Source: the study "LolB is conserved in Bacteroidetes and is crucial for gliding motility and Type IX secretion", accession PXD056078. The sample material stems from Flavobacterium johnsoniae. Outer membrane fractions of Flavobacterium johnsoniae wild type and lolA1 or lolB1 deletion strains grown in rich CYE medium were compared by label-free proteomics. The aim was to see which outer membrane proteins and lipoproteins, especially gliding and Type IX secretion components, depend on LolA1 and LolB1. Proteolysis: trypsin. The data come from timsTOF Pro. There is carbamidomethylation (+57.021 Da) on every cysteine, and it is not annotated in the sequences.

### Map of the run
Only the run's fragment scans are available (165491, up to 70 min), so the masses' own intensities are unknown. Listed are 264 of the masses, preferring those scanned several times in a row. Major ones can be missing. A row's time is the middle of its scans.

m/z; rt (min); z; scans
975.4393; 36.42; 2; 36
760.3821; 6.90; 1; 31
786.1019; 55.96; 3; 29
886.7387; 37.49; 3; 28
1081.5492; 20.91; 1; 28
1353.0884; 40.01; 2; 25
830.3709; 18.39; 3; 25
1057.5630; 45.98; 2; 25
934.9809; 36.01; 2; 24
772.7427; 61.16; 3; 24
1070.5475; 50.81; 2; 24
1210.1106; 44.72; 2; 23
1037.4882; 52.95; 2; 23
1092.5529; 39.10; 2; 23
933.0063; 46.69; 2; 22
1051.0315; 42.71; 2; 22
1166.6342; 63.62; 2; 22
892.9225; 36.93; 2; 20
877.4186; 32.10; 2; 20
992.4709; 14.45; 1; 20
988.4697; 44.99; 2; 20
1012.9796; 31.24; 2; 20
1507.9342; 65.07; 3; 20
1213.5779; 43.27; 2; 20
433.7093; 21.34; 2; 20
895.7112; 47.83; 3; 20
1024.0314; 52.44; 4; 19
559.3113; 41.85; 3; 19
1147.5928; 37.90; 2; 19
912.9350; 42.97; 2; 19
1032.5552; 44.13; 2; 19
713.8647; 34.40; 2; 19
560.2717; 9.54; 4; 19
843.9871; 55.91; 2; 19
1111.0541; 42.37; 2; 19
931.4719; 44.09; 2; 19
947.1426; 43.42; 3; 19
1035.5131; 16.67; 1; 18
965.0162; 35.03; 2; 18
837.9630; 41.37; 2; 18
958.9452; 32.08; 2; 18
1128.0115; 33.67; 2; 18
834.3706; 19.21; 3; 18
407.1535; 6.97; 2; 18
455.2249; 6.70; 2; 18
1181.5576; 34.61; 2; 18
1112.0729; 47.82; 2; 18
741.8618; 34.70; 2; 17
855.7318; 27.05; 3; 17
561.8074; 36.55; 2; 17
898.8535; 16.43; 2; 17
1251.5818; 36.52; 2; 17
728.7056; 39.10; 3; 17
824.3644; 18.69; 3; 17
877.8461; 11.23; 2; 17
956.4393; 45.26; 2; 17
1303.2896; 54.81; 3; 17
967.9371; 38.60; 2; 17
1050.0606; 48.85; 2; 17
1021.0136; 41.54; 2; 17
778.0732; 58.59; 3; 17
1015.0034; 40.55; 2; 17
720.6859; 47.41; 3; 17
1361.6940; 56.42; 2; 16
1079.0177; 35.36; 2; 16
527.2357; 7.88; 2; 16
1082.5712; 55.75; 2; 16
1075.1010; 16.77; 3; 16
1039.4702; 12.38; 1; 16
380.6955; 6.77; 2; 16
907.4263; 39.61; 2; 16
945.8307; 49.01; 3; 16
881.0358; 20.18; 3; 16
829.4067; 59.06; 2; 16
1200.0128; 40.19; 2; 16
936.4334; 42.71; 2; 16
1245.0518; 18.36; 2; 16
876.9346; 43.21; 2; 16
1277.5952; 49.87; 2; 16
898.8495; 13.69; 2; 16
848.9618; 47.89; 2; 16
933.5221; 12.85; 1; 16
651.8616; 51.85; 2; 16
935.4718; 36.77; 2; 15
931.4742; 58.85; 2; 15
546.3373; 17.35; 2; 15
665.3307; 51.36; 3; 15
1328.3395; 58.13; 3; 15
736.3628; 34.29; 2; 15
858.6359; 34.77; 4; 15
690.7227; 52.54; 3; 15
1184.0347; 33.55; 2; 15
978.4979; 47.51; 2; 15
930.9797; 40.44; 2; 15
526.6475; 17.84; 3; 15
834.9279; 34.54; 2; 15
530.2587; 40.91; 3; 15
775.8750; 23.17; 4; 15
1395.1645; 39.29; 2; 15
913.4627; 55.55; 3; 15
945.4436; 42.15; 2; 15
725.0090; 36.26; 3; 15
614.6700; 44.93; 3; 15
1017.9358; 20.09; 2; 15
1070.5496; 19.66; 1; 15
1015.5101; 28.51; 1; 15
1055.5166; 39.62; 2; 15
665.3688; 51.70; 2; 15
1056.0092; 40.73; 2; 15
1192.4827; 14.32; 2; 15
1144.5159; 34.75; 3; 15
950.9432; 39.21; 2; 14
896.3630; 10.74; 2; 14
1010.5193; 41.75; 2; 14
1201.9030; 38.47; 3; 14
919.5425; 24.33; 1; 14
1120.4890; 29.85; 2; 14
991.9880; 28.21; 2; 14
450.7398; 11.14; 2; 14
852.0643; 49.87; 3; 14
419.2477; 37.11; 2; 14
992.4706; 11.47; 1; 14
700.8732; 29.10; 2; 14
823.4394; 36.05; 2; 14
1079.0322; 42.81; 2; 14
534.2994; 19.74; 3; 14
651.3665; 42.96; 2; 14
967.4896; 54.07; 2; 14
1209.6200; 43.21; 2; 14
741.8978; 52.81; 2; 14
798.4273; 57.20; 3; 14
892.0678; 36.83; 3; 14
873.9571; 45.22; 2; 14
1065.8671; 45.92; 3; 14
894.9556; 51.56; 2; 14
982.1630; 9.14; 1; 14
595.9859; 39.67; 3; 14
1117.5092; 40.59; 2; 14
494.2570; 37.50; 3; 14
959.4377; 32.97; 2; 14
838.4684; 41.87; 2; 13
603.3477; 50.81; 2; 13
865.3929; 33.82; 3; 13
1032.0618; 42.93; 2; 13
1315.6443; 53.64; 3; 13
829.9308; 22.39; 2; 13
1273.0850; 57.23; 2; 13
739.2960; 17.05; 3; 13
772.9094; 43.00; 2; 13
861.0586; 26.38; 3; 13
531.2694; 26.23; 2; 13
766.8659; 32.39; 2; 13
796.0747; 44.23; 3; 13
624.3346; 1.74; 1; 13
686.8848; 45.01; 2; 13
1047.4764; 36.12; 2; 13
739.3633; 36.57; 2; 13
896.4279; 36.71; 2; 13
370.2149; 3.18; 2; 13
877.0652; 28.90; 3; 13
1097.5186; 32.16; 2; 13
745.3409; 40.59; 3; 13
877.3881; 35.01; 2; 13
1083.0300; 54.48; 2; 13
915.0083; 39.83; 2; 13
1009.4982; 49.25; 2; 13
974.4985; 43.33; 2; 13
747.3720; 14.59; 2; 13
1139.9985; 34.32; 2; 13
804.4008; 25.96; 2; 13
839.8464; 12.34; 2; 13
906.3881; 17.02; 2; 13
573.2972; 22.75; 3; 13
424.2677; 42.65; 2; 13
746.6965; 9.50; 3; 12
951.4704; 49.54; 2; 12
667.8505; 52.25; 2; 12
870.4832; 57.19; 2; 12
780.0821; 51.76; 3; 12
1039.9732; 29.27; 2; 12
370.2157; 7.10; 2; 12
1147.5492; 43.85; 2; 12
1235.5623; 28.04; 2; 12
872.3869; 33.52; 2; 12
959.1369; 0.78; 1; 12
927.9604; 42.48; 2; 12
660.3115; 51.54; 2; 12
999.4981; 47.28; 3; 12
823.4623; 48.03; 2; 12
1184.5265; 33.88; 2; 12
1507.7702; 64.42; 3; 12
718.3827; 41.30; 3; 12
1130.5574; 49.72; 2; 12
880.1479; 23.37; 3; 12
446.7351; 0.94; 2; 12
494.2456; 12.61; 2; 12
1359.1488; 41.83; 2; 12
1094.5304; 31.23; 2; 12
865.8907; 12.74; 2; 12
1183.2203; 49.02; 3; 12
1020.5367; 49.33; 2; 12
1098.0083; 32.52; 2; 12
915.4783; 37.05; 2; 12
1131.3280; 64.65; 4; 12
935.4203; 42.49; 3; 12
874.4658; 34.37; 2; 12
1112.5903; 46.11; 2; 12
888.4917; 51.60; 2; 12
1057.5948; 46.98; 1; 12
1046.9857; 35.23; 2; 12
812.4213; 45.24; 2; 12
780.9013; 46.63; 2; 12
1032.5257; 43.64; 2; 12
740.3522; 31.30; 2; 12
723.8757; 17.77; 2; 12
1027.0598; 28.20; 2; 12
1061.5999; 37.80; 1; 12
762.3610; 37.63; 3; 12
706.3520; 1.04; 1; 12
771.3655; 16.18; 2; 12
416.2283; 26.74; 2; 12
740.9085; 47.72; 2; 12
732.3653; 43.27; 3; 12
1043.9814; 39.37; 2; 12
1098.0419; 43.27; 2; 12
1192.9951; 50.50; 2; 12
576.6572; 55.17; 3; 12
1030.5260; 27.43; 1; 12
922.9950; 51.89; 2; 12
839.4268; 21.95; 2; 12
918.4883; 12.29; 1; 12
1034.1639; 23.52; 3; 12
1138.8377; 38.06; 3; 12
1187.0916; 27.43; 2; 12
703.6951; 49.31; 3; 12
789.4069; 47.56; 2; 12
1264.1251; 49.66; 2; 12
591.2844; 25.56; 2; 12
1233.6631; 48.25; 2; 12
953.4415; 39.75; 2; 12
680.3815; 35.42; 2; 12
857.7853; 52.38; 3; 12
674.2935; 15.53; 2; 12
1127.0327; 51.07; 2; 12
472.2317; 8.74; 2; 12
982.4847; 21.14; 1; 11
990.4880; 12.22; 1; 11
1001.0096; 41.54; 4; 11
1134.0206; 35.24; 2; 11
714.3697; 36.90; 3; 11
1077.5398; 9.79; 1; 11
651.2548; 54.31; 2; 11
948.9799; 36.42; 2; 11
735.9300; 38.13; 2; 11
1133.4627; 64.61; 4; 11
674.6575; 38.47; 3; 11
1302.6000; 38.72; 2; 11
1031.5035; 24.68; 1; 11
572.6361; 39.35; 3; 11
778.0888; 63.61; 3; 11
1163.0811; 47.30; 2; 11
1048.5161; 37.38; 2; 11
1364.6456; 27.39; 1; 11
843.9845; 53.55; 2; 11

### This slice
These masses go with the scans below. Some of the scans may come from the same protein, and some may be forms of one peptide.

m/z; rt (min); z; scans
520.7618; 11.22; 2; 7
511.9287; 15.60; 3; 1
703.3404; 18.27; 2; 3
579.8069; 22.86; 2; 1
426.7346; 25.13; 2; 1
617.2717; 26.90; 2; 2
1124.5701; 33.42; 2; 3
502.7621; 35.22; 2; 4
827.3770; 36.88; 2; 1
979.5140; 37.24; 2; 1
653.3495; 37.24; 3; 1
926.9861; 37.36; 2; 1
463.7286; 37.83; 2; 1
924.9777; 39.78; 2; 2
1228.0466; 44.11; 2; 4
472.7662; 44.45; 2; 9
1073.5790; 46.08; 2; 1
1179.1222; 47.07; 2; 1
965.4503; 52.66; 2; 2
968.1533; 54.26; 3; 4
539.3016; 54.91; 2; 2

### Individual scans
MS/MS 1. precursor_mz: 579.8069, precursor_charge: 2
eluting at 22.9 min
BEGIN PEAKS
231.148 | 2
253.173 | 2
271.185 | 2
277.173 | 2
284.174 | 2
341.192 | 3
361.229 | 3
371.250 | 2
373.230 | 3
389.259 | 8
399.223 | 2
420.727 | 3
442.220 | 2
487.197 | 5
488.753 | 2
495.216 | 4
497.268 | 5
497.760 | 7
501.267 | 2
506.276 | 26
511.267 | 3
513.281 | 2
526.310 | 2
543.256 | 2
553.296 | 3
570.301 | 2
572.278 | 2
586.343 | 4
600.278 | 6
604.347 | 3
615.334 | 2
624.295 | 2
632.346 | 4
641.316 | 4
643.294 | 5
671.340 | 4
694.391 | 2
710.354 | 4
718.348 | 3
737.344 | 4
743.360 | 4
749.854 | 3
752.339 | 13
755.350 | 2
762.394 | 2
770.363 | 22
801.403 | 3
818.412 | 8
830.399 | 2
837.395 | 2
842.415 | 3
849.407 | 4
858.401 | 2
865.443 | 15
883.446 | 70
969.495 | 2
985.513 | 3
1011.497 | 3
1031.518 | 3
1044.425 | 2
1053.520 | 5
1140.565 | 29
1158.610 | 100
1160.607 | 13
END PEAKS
Likeliest peptide: FKLENWGHK
Assignment confidence: 99%
Assigned peaks:
284.174	y2
341.192	y3
371.250	b3-18
389.259	b3
442.220	y7(2+)
487.197	int ENWG
495.216	int NWGH
497.268	y8-18(2+)
497.760	y8-17(2+)
501.267	b4-17
506.276	y8(2+)
543.256	int LENW
604.347	a5
624.295	y5-17
632.346	b5
641.316	y5
752.339	y6-18
770.363	y6
801.403	b6-17
818.412	b6
858.401	b7-17
865.443	y7-18
883.446	y7
1158.610	prec

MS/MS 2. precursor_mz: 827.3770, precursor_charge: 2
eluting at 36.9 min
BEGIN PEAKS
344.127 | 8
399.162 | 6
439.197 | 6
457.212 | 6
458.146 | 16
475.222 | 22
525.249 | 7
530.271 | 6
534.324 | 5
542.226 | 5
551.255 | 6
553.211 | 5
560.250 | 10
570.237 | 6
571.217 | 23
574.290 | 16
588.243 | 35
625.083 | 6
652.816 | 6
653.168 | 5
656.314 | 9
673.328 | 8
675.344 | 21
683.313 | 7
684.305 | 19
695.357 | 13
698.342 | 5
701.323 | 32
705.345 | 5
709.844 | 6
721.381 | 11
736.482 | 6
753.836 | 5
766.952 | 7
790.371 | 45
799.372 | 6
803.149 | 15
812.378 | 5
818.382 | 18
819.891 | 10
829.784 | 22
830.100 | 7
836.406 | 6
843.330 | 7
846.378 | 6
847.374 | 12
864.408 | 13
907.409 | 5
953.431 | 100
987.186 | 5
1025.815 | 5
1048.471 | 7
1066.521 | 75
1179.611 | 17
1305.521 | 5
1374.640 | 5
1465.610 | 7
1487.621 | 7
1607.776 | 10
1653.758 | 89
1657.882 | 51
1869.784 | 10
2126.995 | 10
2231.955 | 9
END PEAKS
Likeliest peptide: GNGDMLLYDTVNEGR
Assignment confidence: 99%
Assigned peaks:
457.212	y4-18
475.222	y4
525.249	y9-17(2+)
560.250	a6
570.237	b6-18
571.217	b6-17
574.290	y5
588.243	b6
675.344	y6
683.313	b7-18
684.305	b7-17
701.323	b7
790.371	y7
818.382	prec-18(2+)
846.378	b8-18
847.374	b8-17
864.408	b8
953.431	y8
1066.521	y9
1179.611	y10
1653.758	prec

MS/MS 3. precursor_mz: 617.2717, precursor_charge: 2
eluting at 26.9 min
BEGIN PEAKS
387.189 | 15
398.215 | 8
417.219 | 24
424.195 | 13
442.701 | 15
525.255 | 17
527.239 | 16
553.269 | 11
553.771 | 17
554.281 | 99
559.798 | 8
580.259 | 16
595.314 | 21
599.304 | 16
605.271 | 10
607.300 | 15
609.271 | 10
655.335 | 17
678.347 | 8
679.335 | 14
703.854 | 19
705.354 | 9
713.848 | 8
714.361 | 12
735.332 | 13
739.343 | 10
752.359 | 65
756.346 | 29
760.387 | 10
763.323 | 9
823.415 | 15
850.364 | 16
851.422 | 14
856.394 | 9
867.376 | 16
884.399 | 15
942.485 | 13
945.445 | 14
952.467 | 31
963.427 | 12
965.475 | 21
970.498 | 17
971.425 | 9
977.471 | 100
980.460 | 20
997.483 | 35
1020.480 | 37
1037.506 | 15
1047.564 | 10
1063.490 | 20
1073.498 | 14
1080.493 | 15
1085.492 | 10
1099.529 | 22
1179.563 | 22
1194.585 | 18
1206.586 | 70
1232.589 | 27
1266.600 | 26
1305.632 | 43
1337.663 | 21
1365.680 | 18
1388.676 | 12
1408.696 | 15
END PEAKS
Likeliest peptide: unknown

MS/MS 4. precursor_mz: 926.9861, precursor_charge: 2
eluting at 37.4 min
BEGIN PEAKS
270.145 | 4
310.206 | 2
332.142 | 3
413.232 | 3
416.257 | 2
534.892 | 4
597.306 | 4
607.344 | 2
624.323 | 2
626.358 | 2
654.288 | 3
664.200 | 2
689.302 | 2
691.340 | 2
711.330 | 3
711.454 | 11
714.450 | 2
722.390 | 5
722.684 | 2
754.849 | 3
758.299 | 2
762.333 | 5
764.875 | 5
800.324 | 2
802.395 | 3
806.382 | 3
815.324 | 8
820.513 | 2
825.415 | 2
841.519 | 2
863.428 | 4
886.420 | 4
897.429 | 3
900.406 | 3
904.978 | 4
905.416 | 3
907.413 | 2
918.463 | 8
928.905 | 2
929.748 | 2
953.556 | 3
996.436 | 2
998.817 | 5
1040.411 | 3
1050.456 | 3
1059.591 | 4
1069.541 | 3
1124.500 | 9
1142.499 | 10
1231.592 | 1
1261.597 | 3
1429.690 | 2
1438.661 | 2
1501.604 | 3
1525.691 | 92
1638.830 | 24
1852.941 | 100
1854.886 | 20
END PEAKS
Likeliest peptide: ITLPAECDNQPVVQIR
Assignment confidence: 90%
Assigned peaks:
416.257	y3
607.344	b6-18
711.454	y6
754.849	y13-17(2+)
900.406	b8
918.463	prec-17(2+)
953.556	y8
996.436	b9-18
1124.500	b10-18
1142.499	b10
1638.830	y14
1852.941	prec

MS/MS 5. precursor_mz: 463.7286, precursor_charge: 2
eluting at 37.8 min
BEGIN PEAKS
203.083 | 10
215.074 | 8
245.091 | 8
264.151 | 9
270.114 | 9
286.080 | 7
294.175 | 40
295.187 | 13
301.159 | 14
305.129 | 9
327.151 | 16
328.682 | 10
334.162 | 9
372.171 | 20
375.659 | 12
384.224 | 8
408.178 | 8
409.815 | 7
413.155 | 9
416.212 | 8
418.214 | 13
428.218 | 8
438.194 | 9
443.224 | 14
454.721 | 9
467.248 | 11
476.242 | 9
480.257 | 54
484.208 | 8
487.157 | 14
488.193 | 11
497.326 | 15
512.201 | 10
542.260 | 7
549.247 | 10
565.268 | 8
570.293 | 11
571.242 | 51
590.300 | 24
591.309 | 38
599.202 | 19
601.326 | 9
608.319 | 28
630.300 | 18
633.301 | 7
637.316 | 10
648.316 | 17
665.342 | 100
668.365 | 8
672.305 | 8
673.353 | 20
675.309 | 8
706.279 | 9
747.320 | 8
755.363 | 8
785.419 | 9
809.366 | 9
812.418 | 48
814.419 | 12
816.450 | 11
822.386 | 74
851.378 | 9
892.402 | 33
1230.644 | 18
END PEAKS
Likeliest peptide: NFGQWFK
Assignment confidence: 99%
Assigned peaks:
245.091	b2-17
454.721	prec-18(2+)
480.257	y3
608.319	y4
648.316	y5-17
665.342	y5
812.418	y6

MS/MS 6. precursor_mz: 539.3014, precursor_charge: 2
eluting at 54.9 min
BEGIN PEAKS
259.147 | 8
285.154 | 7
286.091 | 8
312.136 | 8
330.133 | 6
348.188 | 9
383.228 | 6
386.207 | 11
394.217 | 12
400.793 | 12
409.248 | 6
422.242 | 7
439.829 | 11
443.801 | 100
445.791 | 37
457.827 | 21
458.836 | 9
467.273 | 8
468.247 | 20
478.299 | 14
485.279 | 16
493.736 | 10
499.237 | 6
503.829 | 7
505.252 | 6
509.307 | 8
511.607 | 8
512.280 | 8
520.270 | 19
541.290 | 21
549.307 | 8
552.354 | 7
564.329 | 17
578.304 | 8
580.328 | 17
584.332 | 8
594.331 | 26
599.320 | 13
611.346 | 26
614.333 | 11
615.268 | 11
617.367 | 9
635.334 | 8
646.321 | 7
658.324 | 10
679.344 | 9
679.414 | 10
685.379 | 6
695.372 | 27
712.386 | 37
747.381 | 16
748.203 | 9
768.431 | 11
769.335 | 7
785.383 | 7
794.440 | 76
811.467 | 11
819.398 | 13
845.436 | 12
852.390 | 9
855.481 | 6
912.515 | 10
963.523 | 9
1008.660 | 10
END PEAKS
Likeliest peptide: SIGLNLNVTF
Assignment confidence: 90%
Assigned peaks:
285.154	int GLN
348.188	y3-18
468.247	b5-17
485.279	b5
695.372	b7-17
712.386	b7
794.440	b8-17
811.467	b8
912.515	b9

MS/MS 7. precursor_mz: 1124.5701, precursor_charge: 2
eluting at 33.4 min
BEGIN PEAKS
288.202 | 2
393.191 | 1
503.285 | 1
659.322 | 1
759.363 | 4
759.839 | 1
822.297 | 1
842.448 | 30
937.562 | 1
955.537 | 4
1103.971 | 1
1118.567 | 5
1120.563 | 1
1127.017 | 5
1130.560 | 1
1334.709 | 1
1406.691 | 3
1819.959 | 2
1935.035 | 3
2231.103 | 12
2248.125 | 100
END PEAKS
Likeliest peptide: NNSITQTGTNVYLPQNSQLR
Assignment confidence: 90%
Assigned peaks:
288.202	y2
503.285	y4
759.363	b7
842.448	y7
955.537	y8
1130.560	b11
1406.691	b13
1819.959	y16
2248.125	prec

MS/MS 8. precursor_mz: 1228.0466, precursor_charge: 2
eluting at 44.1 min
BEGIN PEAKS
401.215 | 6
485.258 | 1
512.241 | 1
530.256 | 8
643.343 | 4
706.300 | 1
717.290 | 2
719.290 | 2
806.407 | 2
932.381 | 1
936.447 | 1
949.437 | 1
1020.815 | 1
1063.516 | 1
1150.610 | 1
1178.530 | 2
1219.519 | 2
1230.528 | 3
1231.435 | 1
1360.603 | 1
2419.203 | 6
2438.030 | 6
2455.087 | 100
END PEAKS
Likeliest peptide: VNENNYSQFENFYYIEPER
Assignment confidence: 90%
Assigned peaks:
401.215	y3
530.256	y4
643.343	y5
717.290	b6-17
806.407	y6
932.381	b8-17
2455.087	prec

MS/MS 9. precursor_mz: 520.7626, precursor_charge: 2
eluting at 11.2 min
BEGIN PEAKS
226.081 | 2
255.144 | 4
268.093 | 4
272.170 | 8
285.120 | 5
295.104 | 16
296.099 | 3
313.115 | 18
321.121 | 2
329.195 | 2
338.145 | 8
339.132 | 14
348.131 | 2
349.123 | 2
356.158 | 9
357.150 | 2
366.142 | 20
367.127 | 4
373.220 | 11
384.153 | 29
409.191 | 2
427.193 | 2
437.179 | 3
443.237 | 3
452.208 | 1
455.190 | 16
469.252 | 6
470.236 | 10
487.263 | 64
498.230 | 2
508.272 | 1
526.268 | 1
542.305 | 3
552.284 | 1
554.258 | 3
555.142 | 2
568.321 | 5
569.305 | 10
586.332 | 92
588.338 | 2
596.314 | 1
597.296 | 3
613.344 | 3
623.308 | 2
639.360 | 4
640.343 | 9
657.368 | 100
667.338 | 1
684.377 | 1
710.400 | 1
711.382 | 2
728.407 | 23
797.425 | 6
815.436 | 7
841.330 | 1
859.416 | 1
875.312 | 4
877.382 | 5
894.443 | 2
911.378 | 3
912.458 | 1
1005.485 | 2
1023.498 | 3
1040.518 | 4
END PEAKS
Likeliest peptide: no peptide assigned

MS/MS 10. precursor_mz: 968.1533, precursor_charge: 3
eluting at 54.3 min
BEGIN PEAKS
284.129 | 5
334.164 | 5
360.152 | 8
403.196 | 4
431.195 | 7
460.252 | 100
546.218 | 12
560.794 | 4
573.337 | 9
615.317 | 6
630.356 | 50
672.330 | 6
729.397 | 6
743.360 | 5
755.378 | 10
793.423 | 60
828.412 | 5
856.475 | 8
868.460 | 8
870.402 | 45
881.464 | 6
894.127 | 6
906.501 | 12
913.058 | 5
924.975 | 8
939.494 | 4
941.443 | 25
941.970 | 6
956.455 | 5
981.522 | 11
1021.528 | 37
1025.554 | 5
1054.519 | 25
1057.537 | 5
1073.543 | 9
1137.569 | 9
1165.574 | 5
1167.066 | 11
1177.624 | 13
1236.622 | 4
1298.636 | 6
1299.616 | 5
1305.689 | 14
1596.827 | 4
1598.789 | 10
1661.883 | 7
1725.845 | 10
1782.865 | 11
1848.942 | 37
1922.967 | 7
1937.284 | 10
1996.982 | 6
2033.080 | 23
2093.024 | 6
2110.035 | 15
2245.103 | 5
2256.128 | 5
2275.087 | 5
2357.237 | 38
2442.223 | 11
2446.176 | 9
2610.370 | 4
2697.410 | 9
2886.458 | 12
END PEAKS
Likeliest peptide: DAPFDPNIALSTGQGLQGVDIYGLPSTR
Assignment confidence: 99%
Assigned peaks:
284.129	b3
403.196	a4
431.195	b4
460.252	y4
546.218	b5
560.794	y10(2+)
573.337	y5
630.356	y6
729.397	y14-18(2+)
793.423	y7
870.402	b8
881.464	y17(2+)
906.501	y8
924.975	y18(2+)
941.443	b9
981.522	y19(2+)
1021.528	y9
1054.519	b10
1177.624	y11
1236.622	y24(2+)
1299.616	b13
1305.689	y12
1725.845	b17
1782.865	b18
1848.942	y18
1996.982	b20
2033.080	y20
2093.024	b21-17
2110.035	b21
2357.237	y23

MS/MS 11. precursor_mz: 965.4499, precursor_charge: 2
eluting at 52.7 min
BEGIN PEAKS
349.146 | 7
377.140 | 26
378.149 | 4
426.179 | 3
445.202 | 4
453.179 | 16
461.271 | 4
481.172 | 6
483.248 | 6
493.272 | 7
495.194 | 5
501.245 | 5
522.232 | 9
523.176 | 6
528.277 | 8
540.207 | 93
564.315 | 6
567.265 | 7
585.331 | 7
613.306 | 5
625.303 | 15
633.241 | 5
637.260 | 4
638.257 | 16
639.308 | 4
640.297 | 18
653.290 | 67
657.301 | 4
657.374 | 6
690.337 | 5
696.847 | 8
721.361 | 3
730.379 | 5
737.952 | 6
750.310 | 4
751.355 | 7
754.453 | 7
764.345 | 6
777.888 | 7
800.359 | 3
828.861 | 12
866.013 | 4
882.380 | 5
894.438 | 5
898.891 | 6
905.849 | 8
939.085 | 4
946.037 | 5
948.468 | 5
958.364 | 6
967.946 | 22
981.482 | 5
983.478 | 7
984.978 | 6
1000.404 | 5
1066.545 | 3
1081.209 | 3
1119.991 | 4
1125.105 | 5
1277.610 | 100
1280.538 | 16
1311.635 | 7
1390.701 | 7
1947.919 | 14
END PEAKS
Likeliest peptide: DNFYIPSLTEIDMDTR
Assignment confidence: 90%
Assigned peaks:
349.146	a3
377.140	b3
522.232	y4
523.176	b4-17
540.207	b4
637.260	y5
639.308	y11(2+)
653.290	b5
1277.610	y11
1390.701	y12

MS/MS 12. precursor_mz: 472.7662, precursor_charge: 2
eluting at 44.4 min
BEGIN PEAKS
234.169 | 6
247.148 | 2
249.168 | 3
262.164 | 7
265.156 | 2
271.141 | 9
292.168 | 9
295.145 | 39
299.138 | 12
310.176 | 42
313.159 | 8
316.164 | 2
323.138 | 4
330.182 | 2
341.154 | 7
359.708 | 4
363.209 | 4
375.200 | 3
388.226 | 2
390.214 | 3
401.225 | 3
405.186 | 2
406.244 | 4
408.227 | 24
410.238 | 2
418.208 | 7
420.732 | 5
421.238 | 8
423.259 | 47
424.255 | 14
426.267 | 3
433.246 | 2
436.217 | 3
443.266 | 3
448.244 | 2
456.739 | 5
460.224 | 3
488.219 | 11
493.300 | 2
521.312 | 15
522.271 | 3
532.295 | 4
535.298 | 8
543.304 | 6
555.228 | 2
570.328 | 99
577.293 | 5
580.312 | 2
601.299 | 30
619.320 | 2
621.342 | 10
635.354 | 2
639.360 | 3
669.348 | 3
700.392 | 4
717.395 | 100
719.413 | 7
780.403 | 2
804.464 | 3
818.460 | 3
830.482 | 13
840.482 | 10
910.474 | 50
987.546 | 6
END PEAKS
Likeliest peptide: NLFFIYK
Assignment confidence: 99%
Assigned peaks:
295.145	int FF
310.176	y2
375.200	b3
408.227	int LFF
423.259	y3
521.312	int LFFI
522.271	b4
570.328	y4
635.354	b5
717.395	y5
780.403	b6-18
830.482	y6

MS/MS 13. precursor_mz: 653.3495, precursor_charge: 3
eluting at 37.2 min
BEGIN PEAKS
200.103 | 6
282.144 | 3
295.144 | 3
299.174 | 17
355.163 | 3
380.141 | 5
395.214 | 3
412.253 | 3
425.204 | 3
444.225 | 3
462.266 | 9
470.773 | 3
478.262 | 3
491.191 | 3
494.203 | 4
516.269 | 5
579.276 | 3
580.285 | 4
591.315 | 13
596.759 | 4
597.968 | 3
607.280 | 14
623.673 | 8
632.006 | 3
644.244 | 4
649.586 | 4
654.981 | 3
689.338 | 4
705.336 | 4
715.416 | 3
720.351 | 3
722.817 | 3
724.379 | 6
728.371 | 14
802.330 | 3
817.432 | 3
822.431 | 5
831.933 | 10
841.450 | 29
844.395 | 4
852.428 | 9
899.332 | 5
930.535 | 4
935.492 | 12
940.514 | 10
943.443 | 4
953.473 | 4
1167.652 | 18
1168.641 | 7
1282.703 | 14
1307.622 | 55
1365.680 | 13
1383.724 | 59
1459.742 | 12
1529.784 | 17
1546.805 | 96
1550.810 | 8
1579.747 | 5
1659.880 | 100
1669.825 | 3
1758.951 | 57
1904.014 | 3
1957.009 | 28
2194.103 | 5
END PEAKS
Likeliest peptide: AQVIYTDNIVLHESLSR
Assignment confidence: 99%
Assigned peaks:
200.103	b2
282.144	b3-17
299.174	b3
412.253	b4
462.266	y4
470.773	y8(2+)
591.315	y5
728.371	y6
841.450	y7
935.492	y16-17(2+)
940.514	y8
1167.652	y10
1383.724	y12
1529.784	y13-17
1546.805	y13
1659.880	y14
1758.951	y15

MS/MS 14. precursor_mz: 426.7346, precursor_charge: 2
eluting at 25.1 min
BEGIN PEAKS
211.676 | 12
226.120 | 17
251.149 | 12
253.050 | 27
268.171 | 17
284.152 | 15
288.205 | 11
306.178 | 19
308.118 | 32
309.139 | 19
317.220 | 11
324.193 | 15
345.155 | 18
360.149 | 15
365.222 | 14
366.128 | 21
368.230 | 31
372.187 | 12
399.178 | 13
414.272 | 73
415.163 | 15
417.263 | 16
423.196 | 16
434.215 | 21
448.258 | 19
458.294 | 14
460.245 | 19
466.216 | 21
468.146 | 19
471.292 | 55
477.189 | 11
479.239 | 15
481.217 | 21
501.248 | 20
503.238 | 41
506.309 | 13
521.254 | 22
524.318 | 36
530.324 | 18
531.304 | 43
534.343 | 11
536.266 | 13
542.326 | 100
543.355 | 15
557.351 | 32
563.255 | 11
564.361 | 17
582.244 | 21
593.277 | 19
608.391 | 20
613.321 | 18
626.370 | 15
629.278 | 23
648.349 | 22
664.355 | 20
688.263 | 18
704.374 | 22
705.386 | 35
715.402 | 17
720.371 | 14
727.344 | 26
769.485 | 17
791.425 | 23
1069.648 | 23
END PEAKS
Likeliest peptide: FYAGPGLK
Assignment confidence: 99%
Assigned peaks:
226.120	int AGP
317.220	y3
414.272	y4
471.292	y5
542.326	y6
593.277	b6
705.386	y7

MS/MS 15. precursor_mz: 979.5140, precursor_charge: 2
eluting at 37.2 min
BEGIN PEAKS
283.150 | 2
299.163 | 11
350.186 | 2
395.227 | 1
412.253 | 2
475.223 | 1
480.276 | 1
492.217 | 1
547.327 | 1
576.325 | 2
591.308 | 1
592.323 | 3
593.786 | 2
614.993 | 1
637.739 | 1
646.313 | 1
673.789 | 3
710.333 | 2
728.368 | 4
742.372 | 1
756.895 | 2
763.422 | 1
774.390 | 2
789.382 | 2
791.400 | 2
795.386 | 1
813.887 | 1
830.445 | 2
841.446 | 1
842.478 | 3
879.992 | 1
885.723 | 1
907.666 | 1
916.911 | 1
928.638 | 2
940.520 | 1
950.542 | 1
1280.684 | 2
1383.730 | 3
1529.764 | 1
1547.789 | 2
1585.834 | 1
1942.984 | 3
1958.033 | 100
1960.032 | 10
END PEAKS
The same neutral mass as scan 13, at another charge and at about the same time. Recurring here: that scan's b4, y5, y6, y7, y8 and y12.
Likeliest peptide: AQVIYTDNIVLHESLSR
Assignment confidence: 90%
Assigned peaks:
395.227	b4-17
412.253	b4
591.308	y5
728.368	y6
791.400	b7
830.445	y14(2+)
841.446	y7
940.520	y8
1383.730	y12
1529.764	y13-17
1958.033	prec

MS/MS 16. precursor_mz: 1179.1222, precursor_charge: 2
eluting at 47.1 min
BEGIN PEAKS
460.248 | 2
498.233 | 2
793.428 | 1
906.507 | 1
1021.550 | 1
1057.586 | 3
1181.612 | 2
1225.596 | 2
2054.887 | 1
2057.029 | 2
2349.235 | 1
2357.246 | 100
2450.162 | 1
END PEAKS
Relative to scan 10, the neutral mass is about 545.21 Da lighter. Shared peaks include that scan's y4, y7, y8 and y9.
Likeliest peptide: PNIALSTGQGLQGVDIYGLPSTR
Assignment confidence: 60%
Assigned peaks:
460.248	y4
793.428	y7
906.507	y8
1021.550	y9
2357.246	prec

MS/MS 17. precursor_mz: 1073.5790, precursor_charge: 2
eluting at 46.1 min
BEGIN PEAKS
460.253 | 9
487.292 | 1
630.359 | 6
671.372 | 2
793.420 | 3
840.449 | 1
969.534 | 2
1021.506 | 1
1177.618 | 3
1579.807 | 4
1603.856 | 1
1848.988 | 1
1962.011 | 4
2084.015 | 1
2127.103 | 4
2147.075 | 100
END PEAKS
Against scan 10, this peptide measures about 756.29 Da lighter. Shared peaks include that scan's y4, y6, y7 and y11. Moved by the same mass: that scan's b17 to 969.534 (b10 here).
Likeliest peptide: IALSTGQGLQGVDIYGLPSTR
Assignment confidence: 90%
Assigned peaks:
460.253	y4
630.359	y6
671.372	b7
793.420	y7
969.534	b10
1177.618	y11
1603.856	y15
1962.011	y19

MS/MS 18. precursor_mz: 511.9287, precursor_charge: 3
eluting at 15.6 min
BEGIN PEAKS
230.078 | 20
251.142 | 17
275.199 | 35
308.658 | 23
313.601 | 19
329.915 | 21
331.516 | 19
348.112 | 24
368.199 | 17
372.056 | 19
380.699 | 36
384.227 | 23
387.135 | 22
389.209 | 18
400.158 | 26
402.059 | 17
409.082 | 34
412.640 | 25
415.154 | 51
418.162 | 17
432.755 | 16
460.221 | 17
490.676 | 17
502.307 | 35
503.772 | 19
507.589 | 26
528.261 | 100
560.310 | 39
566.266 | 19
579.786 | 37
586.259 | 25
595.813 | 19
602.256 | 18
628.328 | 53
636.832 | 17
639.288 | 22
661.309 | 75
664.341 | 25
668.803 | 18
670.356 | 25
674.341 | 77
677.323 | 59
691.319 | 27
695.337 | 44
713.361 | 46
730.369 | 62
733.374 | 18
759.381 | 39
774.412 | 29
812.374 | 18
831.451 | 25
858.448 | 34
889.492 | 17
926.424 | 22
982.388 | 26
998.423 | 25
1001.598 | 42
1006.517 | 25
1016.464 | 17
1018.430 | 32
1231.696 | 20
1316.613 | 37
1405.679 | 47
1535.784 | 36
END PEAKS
Likeliest peptide: KFDHYLDNPEKK
Assignment confidence: 90%
Assigned peaks:
460.221	b7(2+)
503.772	y8(2+)
528.261	b4
691.319	b5
730.369	y6
1006.517	y8
1016.464	b8-17
1405.679	y11

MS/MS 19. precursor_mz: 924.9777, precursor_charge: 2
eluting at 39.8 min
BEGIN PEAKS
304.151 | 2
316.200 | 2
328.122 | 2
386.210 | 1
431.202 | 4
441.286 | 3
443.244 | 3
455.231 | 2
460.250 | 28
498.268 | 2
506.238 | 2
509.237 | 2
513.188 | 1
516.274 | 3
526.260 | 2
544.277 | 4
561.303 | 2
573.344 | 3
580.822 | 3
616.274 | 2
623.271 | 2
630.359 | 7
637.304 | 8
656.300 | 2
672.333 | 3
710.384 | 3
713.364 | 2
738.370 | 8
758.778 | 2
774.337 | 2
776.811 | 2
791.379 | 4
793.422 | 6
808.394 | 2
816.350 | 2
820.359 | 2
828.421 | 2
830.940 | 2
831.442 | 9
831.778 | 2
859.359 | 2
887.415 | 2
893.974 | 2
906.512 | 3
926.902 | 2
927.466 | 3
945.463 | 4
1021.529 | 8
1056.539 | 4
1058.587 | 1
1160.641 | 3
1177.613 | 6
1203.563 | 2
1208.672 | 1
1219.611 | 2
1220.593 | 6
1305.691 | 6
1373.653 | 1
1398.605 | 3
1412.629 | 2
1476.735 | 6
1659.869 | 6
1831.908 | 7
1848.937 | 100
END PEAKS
Compared with scan 17, this peptide measures about 297.20 Da lighter. Shared peaks include scan 17's y4, y6, y7 and y11. Shifted by that mass: that scan's b10 to 672.333 (b7 here).
Likeliest peptide: STGQGLQGVDIYGLPSTR
Assignment confidence: 99%
Assigned peaks:
460.250	y4
526.260	b6-18
544.277	b6
573.344	y5
630.359	y6
672.333	b7
793.422	y7
828.421	b9
830.940	y16(2+)
906.512	y8
1021.529	y9
1056.539	b11
1177.613	y11
1219.611	b12
1305.691	y12

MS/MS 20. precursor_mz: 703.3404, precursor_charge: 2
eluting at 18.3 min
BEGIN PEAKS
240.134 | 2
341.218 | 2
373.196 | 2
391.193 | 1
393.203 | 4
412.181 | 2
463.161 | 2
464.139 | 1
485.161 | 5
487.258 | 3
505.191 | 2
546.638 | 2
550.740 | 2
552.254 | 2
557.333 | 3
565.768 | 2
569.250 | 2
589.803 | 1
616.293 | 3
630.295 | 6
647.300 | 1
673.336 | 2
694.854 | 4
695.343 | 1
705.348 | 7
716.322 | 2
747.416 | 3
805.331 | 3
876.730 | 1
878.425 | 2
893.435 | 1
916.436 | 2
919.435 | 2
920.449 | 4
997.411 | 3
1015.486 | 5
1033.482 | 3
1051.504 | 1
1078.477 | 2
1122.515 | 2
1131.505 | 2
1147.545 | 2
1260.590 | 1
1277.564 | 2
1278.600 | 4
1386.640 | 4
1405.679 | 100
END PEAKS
Likeliest peptide: KFDHYLDNPEK
Assignment confidence: 90%
Assigned peaks:
391.193	b3
487.258	y4
565.768	b9(2+)
630.295	b10(2+)
878.425	y7
919.435	b7
1015.486	y8
1033.482	b8
1277.564	y10
1405.679	prec

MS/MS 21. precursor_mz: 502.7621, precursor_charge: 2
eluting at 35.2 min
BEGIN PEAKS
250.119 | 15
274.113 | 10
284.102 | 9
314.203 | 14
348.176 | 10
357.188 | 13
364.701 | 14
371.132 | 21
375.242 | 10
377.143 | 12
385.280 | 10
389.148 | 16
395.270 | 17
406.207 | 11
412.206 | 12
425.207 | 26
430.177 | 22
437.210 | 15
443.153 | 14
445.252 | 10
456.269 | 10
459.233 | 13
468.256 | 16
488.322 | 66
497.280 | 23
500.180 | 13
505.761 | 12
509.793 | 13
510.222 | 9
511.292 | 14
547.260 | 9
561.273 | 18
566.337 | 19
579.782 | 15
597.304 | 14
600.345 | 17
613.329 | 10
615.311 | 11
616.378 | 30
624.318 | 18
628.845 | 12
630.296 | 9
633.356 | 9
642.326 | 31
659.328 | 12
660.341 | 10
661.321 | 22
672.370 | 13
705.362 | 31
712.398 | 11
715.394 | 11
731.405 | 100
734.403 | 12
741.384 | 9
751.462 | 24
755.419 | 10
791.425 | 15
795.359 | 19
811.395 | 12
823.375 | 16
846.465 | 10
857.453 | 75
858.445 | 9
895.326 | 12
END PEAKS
Likeliest peptide: no reliable match

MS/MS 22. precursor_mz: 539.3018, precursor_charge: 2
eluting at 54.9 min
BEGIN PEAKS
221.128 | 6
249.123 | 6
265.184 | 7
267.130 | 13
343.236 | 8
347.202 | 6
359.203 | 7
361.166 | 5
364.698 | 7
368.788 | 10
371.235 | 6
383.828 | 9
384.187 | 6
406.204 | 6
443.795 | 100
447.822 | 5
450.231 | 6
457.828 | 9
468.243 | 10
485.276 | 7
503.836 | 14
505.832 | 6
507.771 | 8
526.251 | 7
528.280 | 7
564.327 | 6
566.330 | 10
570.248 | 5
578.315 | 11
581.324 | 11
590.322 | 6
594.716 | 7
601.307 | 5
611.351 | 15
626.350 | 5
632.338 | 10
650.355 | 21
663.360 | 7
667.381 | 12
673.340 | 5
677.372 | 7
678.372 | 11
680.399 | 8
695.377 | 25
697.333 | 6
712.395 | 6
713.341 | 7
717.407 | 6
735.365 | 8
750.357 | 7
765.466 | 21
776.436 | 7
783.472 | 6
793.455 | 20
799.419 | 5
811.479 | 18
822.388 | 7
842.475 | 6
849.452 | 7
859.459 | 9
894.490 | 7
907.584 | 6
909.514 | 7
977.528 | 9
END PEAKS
Same precursor as scan 6 and at about the same time. Shared peaks include scan 6's b5, b7 and b8.
Likeliest peptide: SIGLNLNVTF
Assignment confidence: 90%
Assigned peaks:
249.123	y2-18
267.130	y2
343.236	a4
371.235	b4
468.243	b5-17
485.276	b5
581.324	b6-17
695.377	b7-17
712.395	b7
793.455	b8-18
811.479	b8
859.459	y8-18
894.490	b9-18

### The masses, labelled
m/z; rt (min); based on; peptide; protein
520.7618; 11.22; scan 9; unknown; -
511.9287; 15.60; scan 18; KFDHYLDNPEKK; Glycosyl transferase family 2 (A0A1M5P8C9)
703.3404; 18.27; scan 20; KFDHYLDNPEK; Glycosyl transferase family 2 (A0A1M5P8C9)
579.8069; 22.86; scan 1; FKLENWGHK; Glycosyl transferase family 2 (A0A1M5P8C9)
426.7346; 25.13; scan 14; FYAGPGLK; Endonuclease/exonuclease/phosphatase (A5FNW0)
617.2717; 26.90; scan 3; unknown; -
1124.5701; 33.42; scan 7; NNSITQTGTNVYLPQNSQLR; Endonuclease/exonuclease/phosphatase (A5FNW0)
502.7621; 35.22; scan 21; unknown; -
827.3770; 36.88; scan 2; GNGDMLLYDTVNEGR; Peptidase S24/S26A/S26B/S26C domain-containing protein (A5FIW7)
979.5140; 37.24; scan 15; AQVIYTDNIVLHESLSR; Glycosyl transferase family 2 (A0A1M5P8C9)
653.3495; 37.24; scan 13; AQVIYTDNIVLHESLSR; Glycosyl transferase family 2 (A0A1M5P8C9)
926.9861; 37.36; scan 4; ITLPAECDNQPVVQIR; Endonuclease/exonuclease/phosphatase (A5FNW0)
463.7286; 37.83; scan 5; NFGQWFK; Glycosyl transferase family 2 (A0A1M5P8C9)
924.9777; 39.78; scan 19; STGQGLQGVDIYGLPSTR; SusC-like TonB-dependent receptor (A5FB67)
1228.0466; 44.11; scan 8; VNENNYSQFENFYYIEPER; Glycosyl transferase family 2 (A0A1M5P8C9)
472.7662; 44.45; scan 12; NLFFIYK; SusC-like TonB-dependent receptor (A5FB67)
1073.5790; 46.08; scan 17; IALSTGQGLQGVDIYGLPSTR; SusC-like TonB-dependent receptor (A5FB67)
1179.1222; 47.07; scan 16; PNIALSTGQGLQGVDIYGLPSTR (uncertain); SusC-like TonB-dependent receptor (A5FB67), if the peptide is right
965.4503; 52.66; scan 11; DNFYIPSLTEIDMDTR; Glycosyl transferase family 2 (A0A1M5P8C9)
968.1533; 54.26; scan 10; DAPFDPNIALSTGQGLQGVDIYGLPSTR; SusC-like TonB-dependent receptor (A5FB67)
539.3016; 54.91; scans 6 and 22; SIGLNLNVTF; SusC-like TonB-dependent receptor (A5FB67)

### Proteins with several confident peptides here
- Scans 1, 5, 8, 11, 13, 15, 18 and 20: 7 peptides of Glycosyl transferase family 2 (SAMN05444388_105261, A0A1M5P8C9). These scans cover residues 71-86, 122-133, 178-194, 201-209, 223-241 and 277-283 of its 287 residues.
- Scans 4, 7 and 14: 3 peptides of Endonuclease/exonuclease/phosphatase (Fjoh_0074, A5FNW0). These scans cover residues 169-188, 190-205 and 540-547 of its 1133 residues.
- Scans 6, 10, 12, 17, 19 and 22: 5 peptides of SusC-like TonB-dependent receptor (Fjoh_4559, A5FB67). These scans cover residues 966-1010 of its 1010 residues. Scan 16 may belong here too.